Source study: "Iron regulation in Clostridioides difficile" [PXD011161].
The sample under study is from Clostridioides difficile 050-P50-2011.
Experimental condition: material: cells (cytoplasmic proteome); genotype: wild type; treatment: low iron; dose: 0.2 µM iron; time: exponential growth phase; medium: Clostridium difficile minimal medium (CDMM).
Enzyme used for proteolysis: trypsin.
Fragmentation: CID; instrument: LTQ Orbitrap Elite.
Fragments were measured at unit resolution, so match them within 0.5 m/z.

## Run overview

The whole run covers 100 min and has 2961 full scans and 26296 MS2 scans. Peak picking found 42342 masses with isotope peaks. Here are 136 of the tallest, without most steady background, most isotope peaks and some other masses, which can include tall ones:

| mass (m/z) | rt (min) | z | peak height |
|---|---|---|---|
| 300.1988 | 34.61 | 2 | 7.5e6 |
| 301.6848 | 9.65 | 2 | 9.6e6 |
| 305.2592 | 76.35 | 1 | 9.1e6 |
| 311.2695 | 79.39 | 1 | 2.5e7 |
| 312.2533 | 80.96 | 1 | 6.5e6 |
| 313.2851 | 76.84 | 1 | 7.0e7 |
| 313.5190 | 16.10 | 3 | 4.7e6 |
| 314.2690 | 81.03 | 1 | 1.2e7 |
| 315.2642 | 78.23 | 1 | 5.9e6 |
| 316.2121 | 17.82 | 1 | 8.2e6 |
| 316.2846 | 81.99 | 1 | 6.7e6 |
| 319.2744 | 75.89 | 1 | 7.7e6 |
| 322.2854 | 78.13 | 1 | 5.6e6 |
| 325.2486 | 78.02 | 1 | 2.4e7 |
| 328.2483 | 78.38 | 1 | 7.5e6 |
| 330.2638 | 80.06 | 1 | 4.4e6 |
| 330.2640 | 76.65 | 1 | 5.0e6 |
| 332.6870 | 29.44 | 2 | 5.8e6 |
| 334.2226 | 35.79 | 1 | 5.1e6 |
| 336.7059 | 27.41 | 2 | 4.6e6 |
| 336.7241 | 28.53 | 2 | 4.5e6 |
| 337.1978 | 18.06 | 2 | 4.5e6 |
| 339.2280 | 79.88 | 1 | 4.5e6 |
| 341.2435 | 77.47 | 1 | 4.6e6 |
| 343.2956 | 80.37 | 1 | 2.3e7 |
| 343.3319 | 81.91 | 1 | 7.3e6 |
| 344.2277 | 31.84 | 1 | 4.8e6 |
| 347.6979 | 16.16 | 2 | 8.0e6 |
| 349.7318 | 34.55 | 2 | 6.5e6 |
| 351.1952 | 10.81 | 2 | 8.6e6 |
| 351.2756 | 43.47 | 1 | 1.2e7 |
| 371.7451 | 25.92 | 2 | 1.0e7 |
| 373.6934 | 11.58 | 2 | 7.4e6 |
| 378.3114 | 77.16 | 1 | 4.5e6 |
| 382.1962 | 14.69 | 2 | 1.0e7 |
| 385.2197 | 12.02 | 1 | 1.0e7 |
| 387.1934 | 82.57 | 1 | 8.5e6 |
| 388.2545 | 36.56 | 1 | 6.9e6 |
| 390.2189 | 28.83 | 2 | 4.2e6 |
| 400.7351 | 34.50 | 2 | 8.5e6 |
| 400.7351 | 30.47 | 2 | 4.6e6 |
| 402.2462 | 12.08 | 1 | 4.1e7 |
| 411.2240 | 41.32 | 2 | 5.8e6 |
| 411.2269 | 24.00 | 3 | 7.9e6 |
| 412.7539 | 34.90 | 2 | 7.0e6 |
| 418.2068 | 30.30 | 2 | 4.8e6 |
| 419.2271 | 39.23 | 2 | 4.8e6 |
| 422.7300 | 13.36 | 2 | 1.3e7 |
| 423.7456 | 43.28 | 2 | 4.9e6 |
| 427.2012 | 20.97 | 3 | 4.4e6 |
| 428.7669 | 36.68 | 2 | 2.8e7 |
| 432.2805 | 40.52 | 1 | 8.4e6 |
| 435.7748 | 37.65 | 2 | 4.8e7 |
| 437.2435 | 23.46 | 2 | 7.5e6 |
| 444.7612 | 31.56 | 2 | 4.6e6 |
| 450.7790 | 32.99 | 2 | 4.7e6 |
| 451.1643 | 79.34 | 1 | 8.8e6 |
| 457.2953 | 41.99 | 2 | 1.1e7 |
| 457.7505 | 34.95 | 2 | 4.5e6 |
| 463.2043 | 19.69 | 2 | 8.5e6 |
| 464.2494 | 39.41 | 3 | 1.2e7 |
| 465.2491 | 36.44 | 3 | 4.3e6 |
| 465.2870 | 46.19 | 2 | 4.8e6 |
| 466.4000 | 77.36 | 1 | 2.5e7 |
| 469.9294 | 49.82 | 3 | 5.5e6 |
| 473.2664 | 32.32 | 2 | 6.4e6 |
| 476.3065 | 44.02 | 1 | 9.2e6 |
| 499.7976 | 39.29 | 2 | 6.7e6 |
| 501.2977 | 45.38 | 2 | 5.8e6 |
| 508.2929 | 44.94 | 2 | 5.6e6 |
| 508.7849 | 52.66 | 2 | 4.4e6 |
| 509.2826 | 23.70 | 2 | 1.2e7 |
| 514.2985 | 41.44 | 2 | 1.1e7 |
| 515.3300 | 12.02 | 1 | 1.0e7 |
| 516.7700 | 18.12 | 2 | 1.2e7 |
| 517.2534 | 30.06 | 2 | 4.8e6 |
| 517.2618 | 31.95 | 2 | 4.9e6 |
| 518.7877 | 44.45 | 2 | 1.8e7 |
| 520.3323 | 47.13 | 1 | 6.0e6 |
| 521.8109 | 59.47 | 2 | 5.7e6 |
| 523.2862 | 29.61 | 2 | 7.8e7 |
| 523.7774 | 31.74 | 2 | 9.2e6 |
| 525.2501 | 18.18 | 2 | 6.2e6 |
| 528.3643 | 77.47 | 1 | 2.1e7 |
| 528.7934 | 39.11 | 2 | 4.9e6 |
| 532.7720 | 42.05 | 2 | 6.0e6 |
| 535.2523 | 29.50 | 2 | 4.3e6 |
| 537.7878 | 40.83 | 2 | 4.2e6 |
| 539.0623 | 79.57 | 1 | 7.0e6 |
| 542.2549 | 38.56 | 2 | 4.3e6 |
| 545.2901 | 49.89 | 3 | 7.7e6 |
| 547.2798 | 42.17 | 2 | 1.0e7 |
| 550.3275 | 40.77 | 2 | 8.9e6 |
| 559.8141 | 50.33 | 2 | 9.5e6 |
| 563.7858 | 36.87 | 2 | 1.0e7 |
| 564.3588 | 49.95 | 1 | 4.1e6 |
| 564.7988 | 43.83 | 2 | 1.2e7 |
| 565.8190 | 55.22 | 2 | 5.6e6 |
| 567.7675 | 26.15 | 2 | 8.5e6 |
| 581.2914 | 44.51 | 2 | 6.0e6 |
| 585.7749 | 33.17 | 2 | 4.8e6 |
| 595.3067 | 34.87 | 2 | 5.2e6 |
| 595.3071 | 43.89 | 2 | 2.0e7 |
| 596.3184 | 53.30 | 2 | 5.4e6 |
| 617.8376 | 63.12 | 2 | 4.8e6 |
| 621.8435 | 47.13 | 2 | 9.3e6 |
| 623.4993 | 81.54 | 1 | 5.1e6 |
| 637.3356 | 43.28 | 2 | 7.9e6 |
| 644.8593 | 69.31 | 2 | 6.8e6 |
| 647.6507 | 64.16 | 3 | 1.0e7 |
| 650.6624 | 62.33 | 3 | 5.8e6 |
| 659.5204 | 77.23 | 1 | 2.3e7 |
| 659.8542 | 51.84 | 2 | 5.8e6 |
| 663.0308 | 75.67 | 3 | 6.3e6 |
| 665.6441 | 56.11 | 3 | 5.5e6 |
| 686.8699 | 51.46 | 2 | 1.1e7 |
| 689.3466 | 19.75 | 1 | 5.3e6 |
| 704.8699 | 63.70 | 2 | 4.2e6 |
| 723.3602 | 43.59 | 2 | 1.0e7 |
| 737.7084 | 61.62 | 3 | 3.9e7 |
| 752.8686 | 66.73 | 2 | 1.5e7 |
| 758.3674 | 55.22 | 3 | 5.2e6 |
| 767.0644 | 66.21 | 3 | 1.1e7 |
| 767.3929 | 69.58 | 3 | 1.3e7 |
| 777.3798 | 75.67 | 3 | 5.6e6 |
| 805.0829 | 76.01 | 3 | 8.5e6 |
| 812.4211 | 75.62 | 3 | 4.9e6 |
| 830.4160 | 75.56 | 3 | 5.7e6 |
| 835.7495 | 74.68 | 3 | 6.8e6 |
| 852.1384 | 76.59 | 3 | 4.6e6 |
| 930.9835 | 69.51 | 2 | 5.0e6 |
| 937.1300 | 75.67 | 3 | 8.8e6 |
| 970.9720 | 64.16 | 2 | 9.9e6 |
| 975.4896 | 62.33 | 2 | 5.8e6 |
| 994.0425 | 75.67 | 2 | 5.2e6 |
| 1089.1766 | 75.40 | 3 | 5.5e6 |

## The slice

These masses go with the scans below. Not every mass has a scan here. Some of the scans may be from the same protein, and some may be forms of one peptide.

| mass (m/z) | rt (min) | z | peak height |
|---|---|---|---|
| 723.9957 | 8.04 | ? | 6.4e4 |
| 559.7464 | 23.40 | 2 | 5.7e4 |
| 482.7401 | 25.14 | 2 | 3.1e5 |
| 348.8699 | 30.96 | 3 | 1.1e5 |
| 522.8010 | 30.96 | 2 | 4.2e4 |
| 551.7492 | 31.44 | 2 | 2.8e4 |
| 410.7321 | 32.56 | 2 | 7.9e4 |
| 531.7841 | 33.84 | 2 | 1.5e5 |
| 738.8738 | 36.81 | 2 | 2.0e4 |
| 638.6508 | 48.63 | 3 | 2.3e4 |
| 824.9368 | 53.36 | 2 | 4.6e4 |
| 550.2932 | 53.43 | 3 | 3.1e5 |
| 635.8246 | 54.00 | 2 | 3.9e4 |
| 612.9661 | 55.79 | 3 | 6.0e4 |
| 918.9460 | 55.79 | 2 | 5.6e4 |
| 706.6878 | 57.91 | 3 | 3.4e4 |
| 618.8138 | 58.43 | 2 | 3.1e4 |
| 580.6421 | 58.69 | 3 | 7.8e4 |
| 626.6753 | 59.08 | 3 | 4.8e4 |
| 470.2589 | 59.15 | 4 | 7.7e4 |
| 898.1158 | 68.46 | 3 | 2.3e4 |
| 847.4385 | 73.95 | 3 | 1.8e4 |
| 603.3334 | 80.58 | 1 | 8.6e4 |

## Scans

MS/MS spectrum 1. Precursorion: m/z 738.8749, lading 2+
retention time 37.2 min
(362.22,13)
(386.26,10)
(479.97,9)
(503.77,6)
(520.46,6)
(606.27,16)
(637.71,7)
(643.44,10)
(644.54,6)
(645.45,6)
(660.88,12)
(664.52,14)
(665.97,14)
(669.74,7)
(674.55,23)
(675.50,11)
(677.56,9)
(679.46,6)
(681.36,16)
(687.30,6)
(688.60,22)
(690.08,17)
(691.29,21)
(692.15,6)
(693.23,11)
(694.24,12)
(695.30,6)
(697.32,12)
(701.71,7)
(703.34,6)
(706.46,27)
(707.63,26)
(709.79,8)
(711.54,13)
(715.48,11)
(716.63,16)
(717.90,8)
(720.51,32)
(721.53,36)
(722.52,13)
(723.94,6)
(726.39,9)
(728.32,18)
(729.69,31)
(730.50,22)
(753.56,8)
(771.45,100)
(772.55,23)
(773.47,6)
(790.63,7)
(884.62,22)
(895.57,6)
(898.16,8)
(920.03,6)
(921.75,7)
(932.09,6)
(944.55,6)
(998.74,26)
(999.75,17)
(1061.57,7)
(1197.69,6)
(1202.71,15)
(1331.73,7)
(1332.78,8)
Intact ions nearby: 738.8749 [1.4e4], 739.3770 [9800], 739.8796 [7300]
Possible identities:
1. DTYVNIPGRGEQK (0.99)
Matched peaks:
y6 674.55
y7 771.45
y8 884.62
y9 998.74
b6 706.46
b11 1202.71
b12++ 665.97
y7-H2O 753.56
b3-H2O 362.22
y3-H2O or y7++ 386.26
p-H2O++ 729.69
y6 M+1 675.50
y7 M+1 772.55
y9 M+1 999.75

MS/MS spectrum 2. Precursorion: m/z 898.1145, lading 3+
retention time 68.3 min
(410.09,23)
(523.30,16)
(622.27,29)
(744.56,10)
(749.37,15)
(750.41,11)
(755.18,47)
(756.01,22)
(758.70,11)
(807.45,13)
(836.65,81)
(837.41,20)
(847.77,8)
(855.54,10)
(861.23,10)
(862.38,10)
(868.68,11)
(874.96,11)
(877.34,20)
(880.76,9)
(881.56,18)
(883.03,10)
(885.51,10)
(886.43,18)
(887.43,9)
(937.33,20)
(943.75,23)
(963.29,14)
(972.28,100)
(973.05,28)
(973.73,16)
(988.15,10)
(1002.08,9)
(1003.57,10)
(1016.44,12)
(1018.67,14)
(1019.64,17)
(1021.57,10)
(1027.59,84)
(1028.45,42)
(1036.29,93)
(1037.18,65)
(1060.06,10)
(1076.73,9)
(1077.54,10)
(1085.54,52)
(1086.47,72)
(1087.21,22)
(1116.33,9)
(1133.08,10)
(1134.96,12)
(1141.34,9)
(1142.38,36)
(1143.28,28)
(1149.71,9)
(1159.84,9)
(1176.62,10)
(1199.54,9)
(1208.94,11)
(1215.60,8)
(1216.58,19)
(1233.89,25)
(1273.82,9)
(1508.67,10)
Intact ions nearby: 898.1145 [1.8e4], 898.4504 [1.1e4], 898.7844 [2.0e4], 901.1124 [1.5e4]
Possible identities:
1. M[Oxidation]DFLVQGTIYPDVIESGHGNAATIK (0.90)
Matched peaks:
y15 1508.67
y15++ 755.18
y16++ 836.65
y18++ 943.75
y19++ 972.28
y20++ 1036.29
y21++ 1085.54
y22++ 1142.38
y23++ 1215.60
b3 410.09
b4 523.30
b5 622.27
b7 807.45
b9 1021.57
b24++ 1273.82
b9-H2O 1003.57
b20-H2O++ 1086.47

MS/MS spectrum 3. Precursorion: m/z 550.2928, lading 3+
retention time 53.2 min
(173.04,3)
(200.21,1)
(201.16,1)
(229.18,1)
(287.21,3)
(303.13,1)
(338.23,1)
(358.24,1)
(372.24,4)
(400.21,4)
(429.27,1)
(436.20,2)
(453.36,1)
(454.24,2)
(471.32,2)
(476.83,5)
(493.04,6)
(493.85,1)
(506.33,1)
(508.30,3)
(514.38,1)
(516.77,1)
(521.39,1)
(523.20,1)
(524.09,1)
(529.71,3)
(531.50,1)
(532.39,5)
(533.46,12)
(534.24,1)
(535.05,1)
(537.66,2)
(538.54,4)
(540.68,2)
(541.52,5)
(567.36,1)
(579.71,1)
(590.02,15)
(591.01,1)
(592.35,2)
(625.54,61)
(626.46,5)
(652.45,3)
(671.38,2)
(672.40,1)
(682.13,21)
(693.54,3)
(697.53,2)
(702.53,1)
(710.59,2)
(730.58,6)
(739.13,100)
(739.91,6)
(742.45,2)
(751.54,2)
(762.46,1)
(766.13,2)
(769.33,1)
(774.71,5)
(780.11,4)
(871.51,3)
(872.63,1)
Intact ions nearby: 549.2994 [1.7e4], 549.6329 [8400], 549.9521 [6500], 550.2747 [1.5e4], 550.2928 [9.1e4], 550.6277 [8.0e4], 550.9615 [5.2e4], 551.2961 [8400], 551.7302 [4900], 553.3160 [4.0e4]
Possible identities:
1. TANIALLNYADGEKR (0.99)
Matched peaks:
y8++ 476.83
y9++ 533.46
y10++ 590.02
y11++ 625.54
y12++ 682.13
y13++ 739.13
y14++ 774.71
b2 173.04
b3 287.21
b4 400.21
a4 372.24

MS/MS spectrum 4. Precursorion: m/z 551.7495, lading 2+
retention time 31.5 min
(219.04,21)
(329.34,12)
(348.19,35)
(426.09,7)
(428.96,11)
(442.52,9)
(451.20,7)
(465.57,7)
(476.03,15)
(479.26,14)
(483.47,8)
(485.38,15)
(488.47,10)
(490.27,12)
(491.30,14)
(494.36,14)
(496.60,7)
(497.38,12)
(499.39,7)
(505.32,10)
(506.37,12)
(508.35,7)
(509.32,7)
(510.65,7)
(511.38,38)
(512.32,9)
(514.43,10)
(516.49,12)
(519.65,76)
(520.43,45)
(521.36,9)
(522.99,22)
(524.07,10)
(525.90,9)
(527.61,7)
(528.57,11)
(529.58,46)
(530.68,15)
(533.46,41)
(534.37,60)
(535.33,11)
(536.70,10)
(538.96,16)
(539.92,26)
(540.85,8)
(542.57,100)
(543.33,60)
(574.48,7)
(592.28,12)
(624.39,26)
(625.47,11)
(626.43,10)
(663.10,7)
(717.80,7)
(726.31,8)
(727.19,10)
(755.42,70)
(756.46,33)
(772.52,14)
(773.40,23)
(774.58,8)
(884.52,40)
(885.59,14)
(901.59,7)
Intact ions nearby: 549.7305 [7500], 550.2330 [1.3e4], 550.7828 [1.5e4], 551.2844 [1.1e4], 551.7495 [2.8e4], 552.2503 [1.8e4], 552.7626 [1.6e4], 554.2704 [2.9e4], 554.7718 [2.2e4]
Possible identities:
1. M[Oxidation]AEMLYNSK (0.99)
Matched peaks:
y4 511.38
y5 624.39
y6 755.42
y7 884.52
b2 219.04
b4 479.26
b5 592.28
a4 451.20
b3 or y3 348.19
p-H2O++ 542.57
y4 M+1 512.32
y5 M+1 625.47
y6 M+1 756.46
y7 M+1 885.59

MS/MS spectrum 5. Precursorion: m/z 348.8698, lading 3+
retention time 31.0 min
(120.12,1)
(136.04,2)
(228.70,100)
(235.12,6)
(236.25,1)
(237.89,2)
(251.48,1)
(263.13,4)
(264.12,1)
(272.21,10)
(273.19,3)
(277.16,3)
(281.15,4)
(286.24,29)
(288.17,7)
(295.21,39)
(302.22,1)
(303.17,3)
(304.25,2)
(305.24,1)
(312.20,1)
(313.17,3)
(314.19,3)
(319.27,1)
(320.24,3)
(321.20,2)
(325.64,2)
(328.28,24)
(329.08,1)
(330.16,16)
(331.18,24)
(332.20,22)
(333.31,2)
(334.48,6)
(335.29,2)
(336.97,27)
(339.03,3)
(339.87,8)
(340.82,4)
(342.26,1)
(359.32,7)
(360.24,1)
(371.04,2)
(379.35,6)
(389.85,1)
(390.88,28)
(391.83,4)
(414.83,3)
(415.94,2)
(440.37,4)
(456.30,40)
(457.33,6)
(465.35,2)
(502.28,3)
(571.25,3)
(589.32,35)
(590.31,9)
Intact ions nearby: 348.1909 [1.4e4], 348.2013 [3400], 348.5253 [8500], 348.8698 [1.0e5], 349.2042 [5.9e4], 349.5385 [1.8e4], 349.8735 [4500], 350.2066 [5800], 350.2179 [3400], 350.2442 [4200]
Possible identities:
1. FRPTSPALR (0.99)
Matched peaks:
y2 288.17
y3 359.32
y4 456.30
y4++ 228.70
y5++ 272.21
b4 502.28
b5 589.32
b5++ 295.21
b7++ 379.35
b2-H2O or b5-H2O++ 286.24
y3 M+1 360.24
y4 M+1 457.33
b5 M+1 590.31

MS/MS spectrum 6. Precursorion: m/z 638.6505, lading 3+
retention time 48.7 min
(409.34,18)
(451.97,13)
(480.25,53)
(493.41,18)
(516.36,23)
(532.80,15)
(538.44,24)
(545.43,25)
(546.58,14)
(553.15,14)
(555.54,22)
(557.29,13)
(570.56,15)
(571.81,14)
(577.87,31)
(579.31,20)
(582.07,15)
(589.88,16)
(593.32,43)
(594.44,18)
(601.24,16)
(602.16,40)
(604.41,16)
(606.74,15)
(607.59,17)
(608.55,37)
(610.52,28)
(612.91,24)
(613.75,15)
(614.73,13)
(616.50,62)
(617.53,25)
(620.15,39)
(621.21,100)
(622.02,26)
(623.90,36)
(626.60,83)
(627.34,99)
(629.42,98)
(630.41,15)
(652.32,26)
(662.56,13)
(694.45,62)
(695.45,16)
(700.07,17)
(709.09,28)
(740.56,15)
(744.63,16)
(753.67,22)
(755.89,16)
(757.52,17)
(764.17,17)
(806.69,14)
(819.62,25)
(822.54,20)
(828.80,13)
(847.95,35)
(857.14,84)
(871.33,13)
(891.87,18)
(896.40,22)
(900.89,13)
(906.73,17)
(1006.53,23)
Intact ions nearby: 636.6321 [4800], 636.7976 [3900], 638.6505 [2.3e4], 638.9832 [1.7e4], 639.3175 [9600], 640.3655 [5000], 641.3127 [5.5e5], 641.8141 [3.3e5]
Possible identities:
1. NSGEQKLN[Deamidated]GYQTLAFSR (0.90)
Matched peaks:
y3 409.34
y4 480.25
y5 593.32
y6 694.45
y7 822.54
y8++ 493.41
y10++ 579.31
y12++ 700.07
y13++ 764.17
y15++ 857.14
b7 757.52
b14++ 753.67
y5 M+1 594.44
y6 M+1 695.45

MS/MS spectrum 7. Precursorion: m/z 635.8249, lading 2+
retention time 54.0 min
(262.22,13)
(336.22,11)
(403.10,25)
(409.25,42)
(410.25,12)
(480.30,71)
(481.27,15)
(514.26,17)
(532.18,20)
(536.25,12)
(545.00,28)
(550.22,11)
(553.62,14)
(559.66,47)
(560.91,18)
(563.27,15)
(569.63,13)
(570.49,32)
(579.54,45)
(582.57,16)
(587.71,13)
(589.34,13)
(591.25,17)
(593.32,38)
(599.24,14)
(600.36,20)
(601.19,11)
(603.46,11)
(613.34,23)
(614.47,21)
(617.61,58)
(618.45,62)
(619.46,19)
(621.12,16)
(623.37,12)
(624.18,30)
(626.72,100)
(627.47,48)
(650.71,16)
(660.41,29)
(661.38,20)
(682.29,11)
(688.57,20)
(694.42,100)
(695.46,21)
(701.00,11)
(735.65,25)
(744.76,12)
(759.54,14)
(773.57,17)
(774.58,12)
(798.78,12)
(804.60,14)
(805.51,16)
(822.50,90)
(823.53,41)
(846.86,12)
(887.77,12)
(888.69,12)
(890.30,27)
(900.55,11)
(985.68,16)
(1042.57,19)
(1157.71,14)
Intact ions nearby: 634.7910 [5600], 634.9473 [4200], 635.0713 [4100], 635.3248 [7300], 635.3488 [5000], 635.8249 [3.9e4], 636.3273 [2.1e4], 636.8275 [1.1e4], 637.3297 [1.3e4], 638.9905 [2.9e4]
Against scan 6, this peptide measures about 643.29 Da lighter. The peaks in common include scan 6's y3, y4, y5, y6, y7 and y10++.
Possible identities:
1. LN[Deamidated]GYQTLAFSR (0.99)
Matched peaks:
y2 262.22
y3 409.25
y4 480.30
y5 593.32
y6 694.42
y7 822.50
y8 985.68
y9 1042.57
y10 1157.71
y10++ 579.54
b6-H2O 660.41
p-H2O++ 626.72
y3 M+1 410.25
y4 M+1 481.27
y6 M+1 695.46
y7 M+1 823.53

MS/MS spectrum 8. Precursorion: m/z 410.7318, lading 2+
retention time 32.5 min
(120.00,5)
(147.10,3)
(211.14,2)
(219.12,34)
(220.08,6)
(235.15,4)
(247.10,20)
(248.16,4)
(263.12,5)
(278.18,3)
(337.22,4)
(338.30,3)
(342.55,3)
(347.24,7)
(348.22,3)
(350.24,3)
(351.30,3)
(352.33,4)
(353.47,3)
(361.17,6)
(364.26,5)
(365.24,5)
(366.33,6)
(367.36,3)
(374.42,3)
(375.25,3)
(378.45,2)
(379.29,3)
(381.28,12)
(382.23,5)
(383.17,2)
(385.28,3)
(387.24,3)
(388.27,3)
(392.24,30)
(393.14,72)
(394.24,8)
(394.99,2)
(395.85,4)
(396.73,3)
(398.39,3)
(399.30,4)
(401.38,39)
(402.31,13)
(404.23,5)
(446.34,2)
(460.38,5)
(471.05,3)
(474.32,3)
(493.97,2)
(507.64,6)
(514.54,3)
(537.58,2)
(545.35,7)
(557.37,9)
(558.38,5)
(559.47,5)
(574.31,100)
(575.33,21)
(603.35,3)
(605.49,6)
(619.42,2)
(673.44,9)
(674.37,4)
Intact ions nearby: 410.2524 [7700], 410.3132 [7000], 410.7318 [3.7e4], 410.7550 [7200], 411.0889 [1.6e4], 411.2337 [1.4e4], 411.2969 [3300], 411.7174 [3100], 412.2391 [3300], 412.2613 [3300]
Possible identities:
1. FVNIAEK (0.99)
Matched peaks:
y1 147.10
y3 347.24
y4 460.38
y5 574.31
y6 673.44
b2 247.10
b3 361.17
b4 474.32
b5 545.35
y5-NH3 557.37
a2 219.12
p-H2O++ 401.38
y5 M+1 575.33

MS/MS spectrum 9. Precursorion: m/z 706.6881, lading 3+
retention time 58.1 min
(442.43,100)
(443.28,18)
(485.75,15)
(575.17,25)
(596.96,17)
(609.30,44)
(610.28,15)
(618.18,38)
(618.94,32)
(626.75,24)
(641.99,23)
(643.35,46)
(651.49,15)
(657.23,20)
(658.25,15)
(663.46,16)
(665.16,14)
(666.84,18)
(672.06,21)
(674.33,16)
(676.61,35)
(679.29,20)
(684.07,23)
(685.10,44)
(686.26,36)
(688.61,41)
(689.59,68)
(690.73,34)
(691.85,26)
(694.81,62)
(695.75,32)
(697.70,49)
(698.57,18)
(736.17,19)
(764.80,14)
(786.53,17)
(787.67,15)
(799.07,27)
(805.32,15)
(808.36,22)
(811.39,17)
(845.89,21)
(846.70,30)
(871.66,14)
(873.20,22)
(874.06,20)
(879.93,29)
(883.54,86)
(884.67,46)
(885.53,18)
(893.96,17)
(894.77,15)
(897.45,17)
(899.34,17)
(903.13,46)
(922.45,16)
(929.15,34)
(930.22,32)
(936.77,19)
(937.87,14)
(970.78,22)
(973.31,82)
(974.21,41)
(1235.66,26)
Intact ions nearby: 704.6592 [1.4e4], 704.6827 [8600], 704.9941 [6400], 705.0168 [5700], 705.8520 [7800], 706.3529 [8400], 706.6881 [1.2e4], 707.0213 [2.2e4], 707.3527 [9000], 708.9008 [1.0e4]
Possible identities: no peptide assigned

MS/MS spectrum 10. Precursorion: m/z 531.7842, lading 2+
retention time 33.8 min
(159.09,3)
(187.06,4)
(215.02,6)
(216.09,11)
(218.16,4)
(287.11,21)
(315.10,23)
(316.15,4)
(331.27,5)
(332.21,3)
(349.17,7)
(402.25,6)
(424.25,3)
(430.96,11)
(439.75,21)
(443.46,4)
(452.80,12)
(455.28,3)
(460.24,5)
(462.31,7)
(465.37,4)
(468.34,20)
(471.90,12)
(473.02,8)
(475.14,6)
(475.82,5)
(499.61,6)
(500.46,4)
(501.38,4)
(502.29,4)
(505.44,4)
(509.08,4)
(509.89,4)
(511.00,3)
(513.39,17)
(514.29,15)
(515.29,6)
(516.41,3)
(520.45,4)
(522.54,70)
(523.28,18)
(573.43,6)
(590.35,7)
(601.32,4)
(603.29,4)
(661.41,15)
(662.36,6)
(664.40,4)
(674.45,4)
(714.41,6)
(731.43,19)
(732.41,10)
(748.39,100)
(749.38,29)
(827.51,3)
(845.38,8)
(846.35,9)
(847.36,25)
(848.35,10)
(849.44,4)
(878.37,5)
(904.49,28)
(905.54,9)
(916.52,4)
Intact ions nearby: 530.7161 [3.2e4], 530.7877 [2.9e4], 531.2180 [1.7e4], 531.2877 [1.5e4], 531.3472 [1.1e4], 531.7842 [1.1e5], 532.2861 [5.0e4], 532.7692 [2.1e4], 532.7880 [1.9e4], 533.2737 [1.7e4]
Possible identities:
1. SAGVSAQLMAK (0.99)
Matched peaks:
y2 218.16
y3 349.17
y4 462.31
y5 590.35
y6 661.41
y7 748.39
y8 847.36
y8++ 424.25
y9 904.49
y9++ 452.80
b2 159.09
b3 216.09
b4 315.10
b5 402.25
b7 601.32
b8 714.41
b9 845.38
b10 916.52
y7-NH3 731.43
b6-H2O 455.28
a4 287.11
p-H2O++ 522.54
y6 M+1 662.36
y7-NH3 M+1 732.41
y7 M+1 749.38
y8 M+1 848.35
y9 M+1 905.54

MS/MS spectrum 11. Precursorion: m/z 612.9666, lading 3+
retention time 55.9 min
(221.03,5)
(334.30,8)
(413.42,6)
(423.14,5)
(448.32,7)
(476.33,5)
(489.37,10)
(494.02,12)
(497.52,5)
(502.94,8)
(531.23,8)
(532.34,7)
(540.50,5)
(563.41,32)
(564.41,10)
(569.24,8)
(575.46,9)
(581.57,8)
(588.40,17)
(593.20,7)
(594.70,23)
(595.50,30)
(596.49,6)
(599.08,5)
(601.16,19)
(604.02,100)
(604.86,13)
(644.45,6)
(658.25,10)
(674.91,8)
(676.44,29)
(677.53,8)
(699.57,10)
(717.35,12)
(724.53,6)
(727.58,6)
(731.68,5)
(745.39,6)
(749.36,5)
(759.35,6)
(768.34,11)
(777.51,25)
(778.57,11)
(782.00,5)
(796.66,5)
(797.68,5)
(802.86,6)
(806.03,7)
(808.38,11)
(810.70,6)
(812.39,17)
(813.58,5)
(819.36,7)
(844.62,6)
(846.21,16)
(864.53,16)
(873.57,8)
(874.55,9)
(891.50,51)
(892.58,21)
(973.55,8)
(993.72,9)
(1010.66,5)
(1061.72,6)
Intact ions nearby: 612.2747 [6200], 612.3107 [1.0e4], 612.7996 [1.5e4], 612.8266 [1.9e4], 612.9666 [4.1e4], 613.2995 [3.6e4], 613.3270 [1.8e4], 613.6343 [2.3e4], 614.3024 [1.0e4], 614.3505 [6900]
Possible identities:
1. TLEEGQSVEFEVVDGAK (0.90)
Matched peaks:
y5 489.37
y6 588.40
y7 717.35
y8 864.53
y9 993.72
y9++ 497.52
b6 658.25
b7 745.39
b8 844.62
b9 973.55
b13++ 724.53
b14++ 782.00
b16++ 846.21
y7-H2O 699.57
y11-H2O++ 581.57

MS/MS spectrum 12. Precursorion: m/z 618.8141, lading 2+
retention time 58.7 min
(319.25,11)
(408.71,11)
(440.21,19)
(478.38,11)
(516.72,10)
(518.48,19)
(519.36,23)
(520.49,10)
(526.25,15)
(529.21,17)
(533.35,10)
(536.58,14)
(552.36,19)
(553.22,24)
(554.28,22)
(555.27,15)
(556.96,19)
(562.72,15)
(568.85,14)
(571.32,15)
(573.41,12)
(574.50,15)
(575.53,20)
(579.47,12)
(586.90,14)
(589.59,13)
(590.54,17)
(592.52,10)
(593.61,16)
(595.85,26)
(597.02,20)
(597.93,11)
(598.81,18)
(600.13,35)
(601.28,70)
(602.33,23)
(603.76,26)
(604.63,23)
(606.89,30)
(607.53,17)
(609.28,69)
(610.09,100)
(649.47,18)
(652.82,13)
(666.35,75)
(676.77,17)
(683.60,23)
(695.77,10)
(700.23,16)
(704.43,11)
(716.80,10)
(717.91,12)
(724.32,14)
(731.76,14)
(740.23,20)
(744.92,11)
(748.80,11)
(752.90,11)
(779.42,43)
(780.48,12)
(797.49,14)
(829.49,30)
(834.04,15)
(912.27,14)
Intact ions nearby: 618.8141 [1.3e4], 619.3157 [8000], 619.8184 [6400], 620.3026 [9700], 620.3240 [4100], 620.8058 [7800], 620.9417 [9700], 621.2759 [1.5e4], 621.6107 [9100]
Possible identities:
1. ENDVIFSISGR (0.99)
Matched peaks:
y3 319.25
y5 519.36
y6 666.35
y7 779.42
b5 571.32
b4-H2O 440.21
b5-H2O 553.22
b6-H2O 700.23
p-H2O++ 610.09
y5 M+1 520.49
y7 M+1 780.48

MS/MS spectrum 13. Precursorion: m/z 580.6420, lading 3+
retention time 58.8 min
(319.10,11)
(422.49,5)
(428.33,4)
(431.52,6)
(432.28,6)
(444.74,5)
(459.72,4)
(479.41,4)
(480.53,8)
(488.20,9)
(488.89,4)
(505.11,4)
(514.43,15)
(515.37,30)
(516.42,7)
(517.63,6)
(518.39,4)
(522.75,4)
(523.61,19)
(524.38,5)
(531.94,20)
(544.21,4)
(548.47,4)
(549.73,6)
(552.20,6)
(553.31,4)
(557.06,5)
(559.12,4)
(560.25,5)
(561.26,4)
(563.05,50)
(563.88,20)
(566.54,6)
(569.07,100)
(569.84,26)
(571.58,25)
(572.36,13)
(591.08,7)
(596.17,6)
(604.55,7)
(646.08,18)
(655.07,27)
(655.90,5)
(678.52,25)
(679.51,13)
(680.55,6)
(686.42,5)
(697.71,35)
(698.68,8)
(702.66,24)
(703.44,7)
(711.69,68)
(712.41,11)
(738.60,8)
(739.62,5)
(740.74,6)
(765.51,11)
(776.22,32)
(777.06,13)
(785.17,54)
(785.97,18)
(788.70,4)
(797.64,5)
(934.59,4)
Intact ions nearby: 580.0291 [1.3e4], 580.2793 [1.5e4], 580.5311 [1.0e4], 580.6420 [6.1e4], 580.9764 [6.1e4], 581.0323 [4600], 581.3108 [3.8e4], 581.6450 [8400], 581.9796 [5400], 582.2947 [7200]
Possible identities:
1. GNFLKPFGNSYSPAIK (0.99)
Matched peaks:
y4 428.33
y5 515.37
y6 678.52
y7 765.51
y11++ 591.08
y12++ 655.07
y13++ 711.69
y14++ 785.17
b3 319.10
b5 560.25
b9++ 488.20
b10++ 531.94
b15++ 797.64
y12-H2O++ 646.08
y13-H2O++ 702.66
y5 M+1 516.42
y6 M+1 679.51

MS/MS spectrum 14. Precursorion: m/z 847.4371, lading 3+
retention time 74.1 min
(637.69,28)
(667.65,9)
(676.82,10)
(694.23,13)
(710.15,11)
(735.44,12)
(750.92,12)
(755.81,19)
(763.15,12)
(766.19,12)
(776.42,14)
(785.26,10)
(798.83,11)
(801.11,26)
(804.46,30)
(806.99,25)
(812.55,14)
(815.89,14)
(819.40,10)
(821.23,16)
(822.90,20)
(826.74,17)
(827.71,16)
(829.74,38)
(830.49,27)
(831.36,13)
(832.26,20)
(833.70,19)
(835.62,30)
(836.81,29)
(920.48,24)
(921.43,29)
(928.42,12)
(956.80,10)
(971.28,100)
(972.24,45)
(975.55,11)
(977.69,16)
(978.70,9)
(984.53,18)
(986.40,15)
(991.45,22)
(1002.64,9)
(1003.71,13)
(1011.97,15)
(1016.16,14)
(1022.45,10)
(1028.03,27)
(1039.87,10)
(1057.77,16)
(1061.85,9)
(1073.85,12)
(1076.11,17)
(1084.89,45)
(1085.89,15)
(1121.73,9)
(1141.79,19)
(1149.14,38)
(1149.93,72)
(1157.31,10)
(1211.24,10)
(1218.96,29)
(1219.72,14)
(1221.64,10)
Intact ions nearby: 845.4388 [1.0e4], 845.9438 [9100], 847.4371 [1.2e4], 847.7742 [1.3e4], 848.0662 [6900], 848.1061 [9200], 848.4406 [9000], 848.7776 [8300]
Possible identities:
1. NEENITNILLLGTDARPGEEVSR (0.90)
Matched peaks:
y17++ 920.48
y18++ 971.28
y20++ 1084.89
y21++ 1149.14
b8 928.42

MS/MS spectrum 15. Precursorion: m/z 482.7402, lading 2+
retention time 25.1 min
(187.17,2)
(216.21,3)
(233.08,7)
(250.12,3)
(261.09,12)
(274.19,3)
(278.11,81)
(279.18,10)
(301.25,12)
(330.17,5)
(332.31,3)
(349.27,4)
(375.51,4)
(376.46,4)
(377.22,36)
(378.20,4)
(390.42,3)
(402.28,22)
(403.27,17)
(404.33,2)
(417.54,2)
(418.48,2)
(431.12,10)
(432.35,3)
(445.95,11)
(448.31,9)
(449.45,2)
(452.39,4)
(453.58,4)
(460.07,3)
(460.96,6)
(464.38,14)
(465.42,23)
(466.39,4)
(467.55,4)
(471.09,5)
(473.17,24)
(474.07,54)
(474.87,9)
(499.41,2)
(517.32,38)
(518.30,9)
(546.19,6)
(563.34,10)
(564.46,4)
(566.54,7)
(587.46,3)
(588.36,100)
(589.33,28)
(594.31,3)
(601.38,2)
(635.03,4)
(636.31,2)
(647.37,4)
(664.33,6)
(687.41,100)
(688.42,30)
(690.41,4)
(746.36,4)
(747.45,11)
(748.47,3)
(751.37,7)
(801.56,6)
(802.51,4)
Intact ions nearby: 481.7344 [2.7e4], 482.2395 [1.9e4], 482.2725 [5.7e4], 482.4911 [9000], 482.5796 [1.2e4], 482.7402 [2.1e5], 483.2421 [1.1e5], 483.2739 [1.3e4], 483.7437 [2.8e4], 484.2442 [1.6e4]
Possible identities:
1. YNVADTPGK (0.99)
Matched peaks:
y3 301.25
y4 402.28
y5 517.32
y6 588.36
y7 687.41
y8 801.56
b2 278.11
b3 377.22
b4 448.31
b5 563.34
b6 664.33
y2-NH3 187.17
b2-NH3 261.09
b5-NH3 546.19
b6-NH3 647.37
a3 349.27
a6 636.31
p-H2O++ 474.07
b3 M+1 378.20
b4 M+1 449.45
y5 M+1 518.30
b5 M+1 564.46
y6 M+1 589.33
y7 M+1 688.42
y8 M+1 802.51

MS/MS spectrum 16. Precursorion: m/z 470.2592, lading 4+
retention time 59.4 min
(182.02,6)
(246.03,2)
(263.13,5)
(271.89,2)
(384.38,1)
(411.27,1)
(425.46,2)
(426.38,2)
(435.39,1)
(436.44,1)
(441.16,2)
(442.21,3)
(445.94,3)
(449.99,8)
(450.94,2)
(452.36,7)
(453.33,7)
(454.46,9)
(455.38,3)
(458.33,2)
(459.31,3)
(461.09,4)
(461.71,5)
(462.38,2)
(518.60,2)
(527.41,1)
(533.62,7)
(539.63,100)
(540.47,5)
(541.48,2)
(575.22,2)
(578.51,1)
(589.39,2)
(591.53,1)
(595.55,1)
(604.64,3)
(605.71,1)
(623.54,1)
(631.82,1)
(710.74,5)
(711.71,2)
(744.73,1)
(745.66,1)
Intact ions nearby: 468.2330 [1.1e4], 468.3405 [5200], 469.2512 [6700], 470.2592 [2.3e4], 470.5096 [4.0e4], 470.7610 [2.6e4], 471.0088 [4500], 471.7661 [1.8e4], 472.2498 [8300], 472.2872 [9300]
Possible identities:
1. DM[Oxidation]PVGTIIHNIELKPGK (0.99)
Matched peaks:
y8++ 449.99
y13++ 710.74
y15+++ 539.63
b2 263.13
b4 459.31

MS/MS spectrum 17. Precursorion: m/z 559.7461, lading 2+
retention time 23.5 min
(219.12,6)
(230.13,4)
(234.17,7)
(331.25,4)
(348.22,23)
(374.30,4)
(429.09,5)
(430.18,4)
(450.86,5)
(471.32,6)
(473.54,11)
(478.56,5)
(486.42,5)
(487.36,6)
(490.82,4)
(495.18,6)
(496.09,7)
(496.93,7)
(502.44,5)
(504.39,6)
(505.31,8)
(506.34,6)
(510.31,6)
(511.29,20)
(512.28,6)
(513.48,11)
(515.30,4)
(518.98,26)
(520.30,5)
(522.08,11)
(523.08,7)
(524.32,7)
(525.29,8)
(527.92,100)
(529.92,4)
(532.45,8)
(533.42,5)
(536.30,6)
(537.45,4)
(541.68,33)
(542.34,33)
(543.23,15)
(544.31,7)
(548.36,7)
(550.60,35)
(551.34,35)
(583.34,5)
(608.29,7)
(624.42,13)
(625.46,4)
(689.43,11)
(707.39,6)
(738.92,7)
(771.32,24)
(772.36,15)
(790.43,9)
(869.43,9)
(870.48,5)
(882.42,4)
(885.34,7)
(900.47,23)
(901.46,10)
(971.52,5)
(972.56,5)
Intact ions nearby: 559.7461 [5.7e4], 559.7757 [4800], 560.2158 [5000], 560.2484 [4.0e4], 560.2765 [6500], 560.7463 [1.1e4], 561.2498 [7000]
Relative to scan 4, this peptide measures about 15.99 Da heavier. Recurring here: scan 4's b2, y4 and y5. Moved by the same mass: scan 4's b4 to 495.18, b5 to 608.29, y7 to 900.47.
Possible identities:
1. M[Oxidation]AEM[Oxidation]LYNSK (0.99)
Matched peaks:
y2 234.17
y4 511.29
y5 624.42
y7 900.47
y8 971.52
b2 219.12
b4 495.18
b5 608.29
b7 885.34
y7-H2O 882.42
y3 or b3 348.22
b6 or y6 771.32
p-H2O++ 550.60
y4 M+1 512.28
y5 M+1 625.46
y7 M+1 901.46

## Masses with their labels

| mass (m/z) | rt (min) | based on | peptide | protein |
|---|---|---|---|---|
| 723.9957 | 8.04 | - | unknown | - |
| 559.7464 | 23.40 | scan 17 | M[Oxidation]AEM[Oxidation]LYNSK | L-2-amino-thiazoline-4-carboxylic acid hydrolase (A0A9P3YQM8) |
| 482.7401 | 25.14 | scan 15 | YNVADTPGK | L-2-amino-thiazoline-4-carboxylic acid hydrolase (A0A9P3YQM8) |
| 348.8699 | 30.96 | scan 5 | FRPTSPALR | rplB |
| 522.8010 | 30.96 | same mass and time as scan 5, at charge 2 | FRPTSPALR | rplB |
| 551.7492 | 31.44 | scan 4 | M[Oxidation]AEMLYNSK | L-2-amino-thiazoline-4-carboxylic acid hydrolase (A0A9P3YQM8) |
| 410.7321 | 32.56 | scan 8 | FVNIAEK | Aminotransferase class I/II-fold pyridoxal phosphate-dependent enzyme (A0A9P3WS97) |
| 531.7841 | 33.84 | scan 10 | SAGVSAQLMAK | rplB |
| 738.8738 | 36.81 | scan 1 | DTYVNIPGRGEQK | LCP family protein (A0A9P4DAI6) |
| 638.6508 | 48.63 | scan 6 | NSGEQKLN[Deamidated]GYQTLAFSR | LCP family protein (A0A9P4DAI6) |
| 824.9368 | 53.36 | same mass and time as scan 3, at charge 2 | TANIALLNYADGEKR | rplB |
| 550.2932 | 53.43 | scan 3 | TANIALLNYADGEKR | rplB |
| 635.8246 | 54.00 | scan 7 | LN[Deamidated]GYQTLAFSR | LCP family protein (A0A9P4DAI6) |
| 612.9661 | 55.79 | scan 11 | TLEEGQSVEFEVVDGAK | cspB |
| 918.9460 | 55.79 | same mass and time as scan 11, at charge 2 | TLEEGQSVEFEVVDGAK | cspB |
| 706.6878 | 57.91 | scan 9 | unknown | - |
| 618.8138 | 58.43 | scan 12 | ENDVIFSISGR | Aminotransferase class I/II-fold pyridoxal phosphate-dependent enzyme (A0A9P3WS97) |
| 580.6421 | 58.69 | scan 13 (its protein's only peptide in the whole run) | GNFLKPFGNSYSPAIK | Membrane protein (A0AAX3H3I9) (rests on one peptide) |
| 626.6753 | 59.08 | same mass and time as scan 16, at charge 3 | DM[Oxidation]PVGTIIHNIELKPGK | rplB |
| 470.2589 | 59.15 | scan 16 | DM[Oxidation]PVGTIIHNIELKPGK | rplB |
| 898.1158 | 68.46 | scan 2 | M[Oxidation]DFLVQGTIYPDVIESGHGNAATIK | guaA |
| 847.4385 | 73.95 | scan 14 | NEENITNILLLGTDARPGEEVSR | LCP family protein (A0A9P4DAI6) |
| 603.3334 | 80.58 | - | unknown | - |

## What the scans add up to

- Scans 1, 6, 7 and 14: 4 peptides of LCP family protein (KRQ00_003068, A0A9P4DAI6). These scans cover residues 50-72, 96-108 and 190-206 of its 318 residues.
- Scans 3, 5, 10 and 16: 4 peptides of Large ribosomal subunit protein uL2 (rplB, Q18CG3). These scans cover residues 6-14, 88-102, 134-150 and 157-167 of its 276 residues.
- Scans 4, 15 and 17: 2 peptides of L-2-amino-thiazoline-4-carboxylic acid hydrolase (KRQ00_001502, A0A9P3YQM8). These scans cover residues 59-76 of its 159 residues.
- Scans 8 and 12: 2 peptides of Aminotransferase class I/II-fold pyridoxal phosphate-dependent enzyme (KRQ00_001031, A0A9P3WS97). These scans cover residues 15-25 and 169-175 of its 419 residues.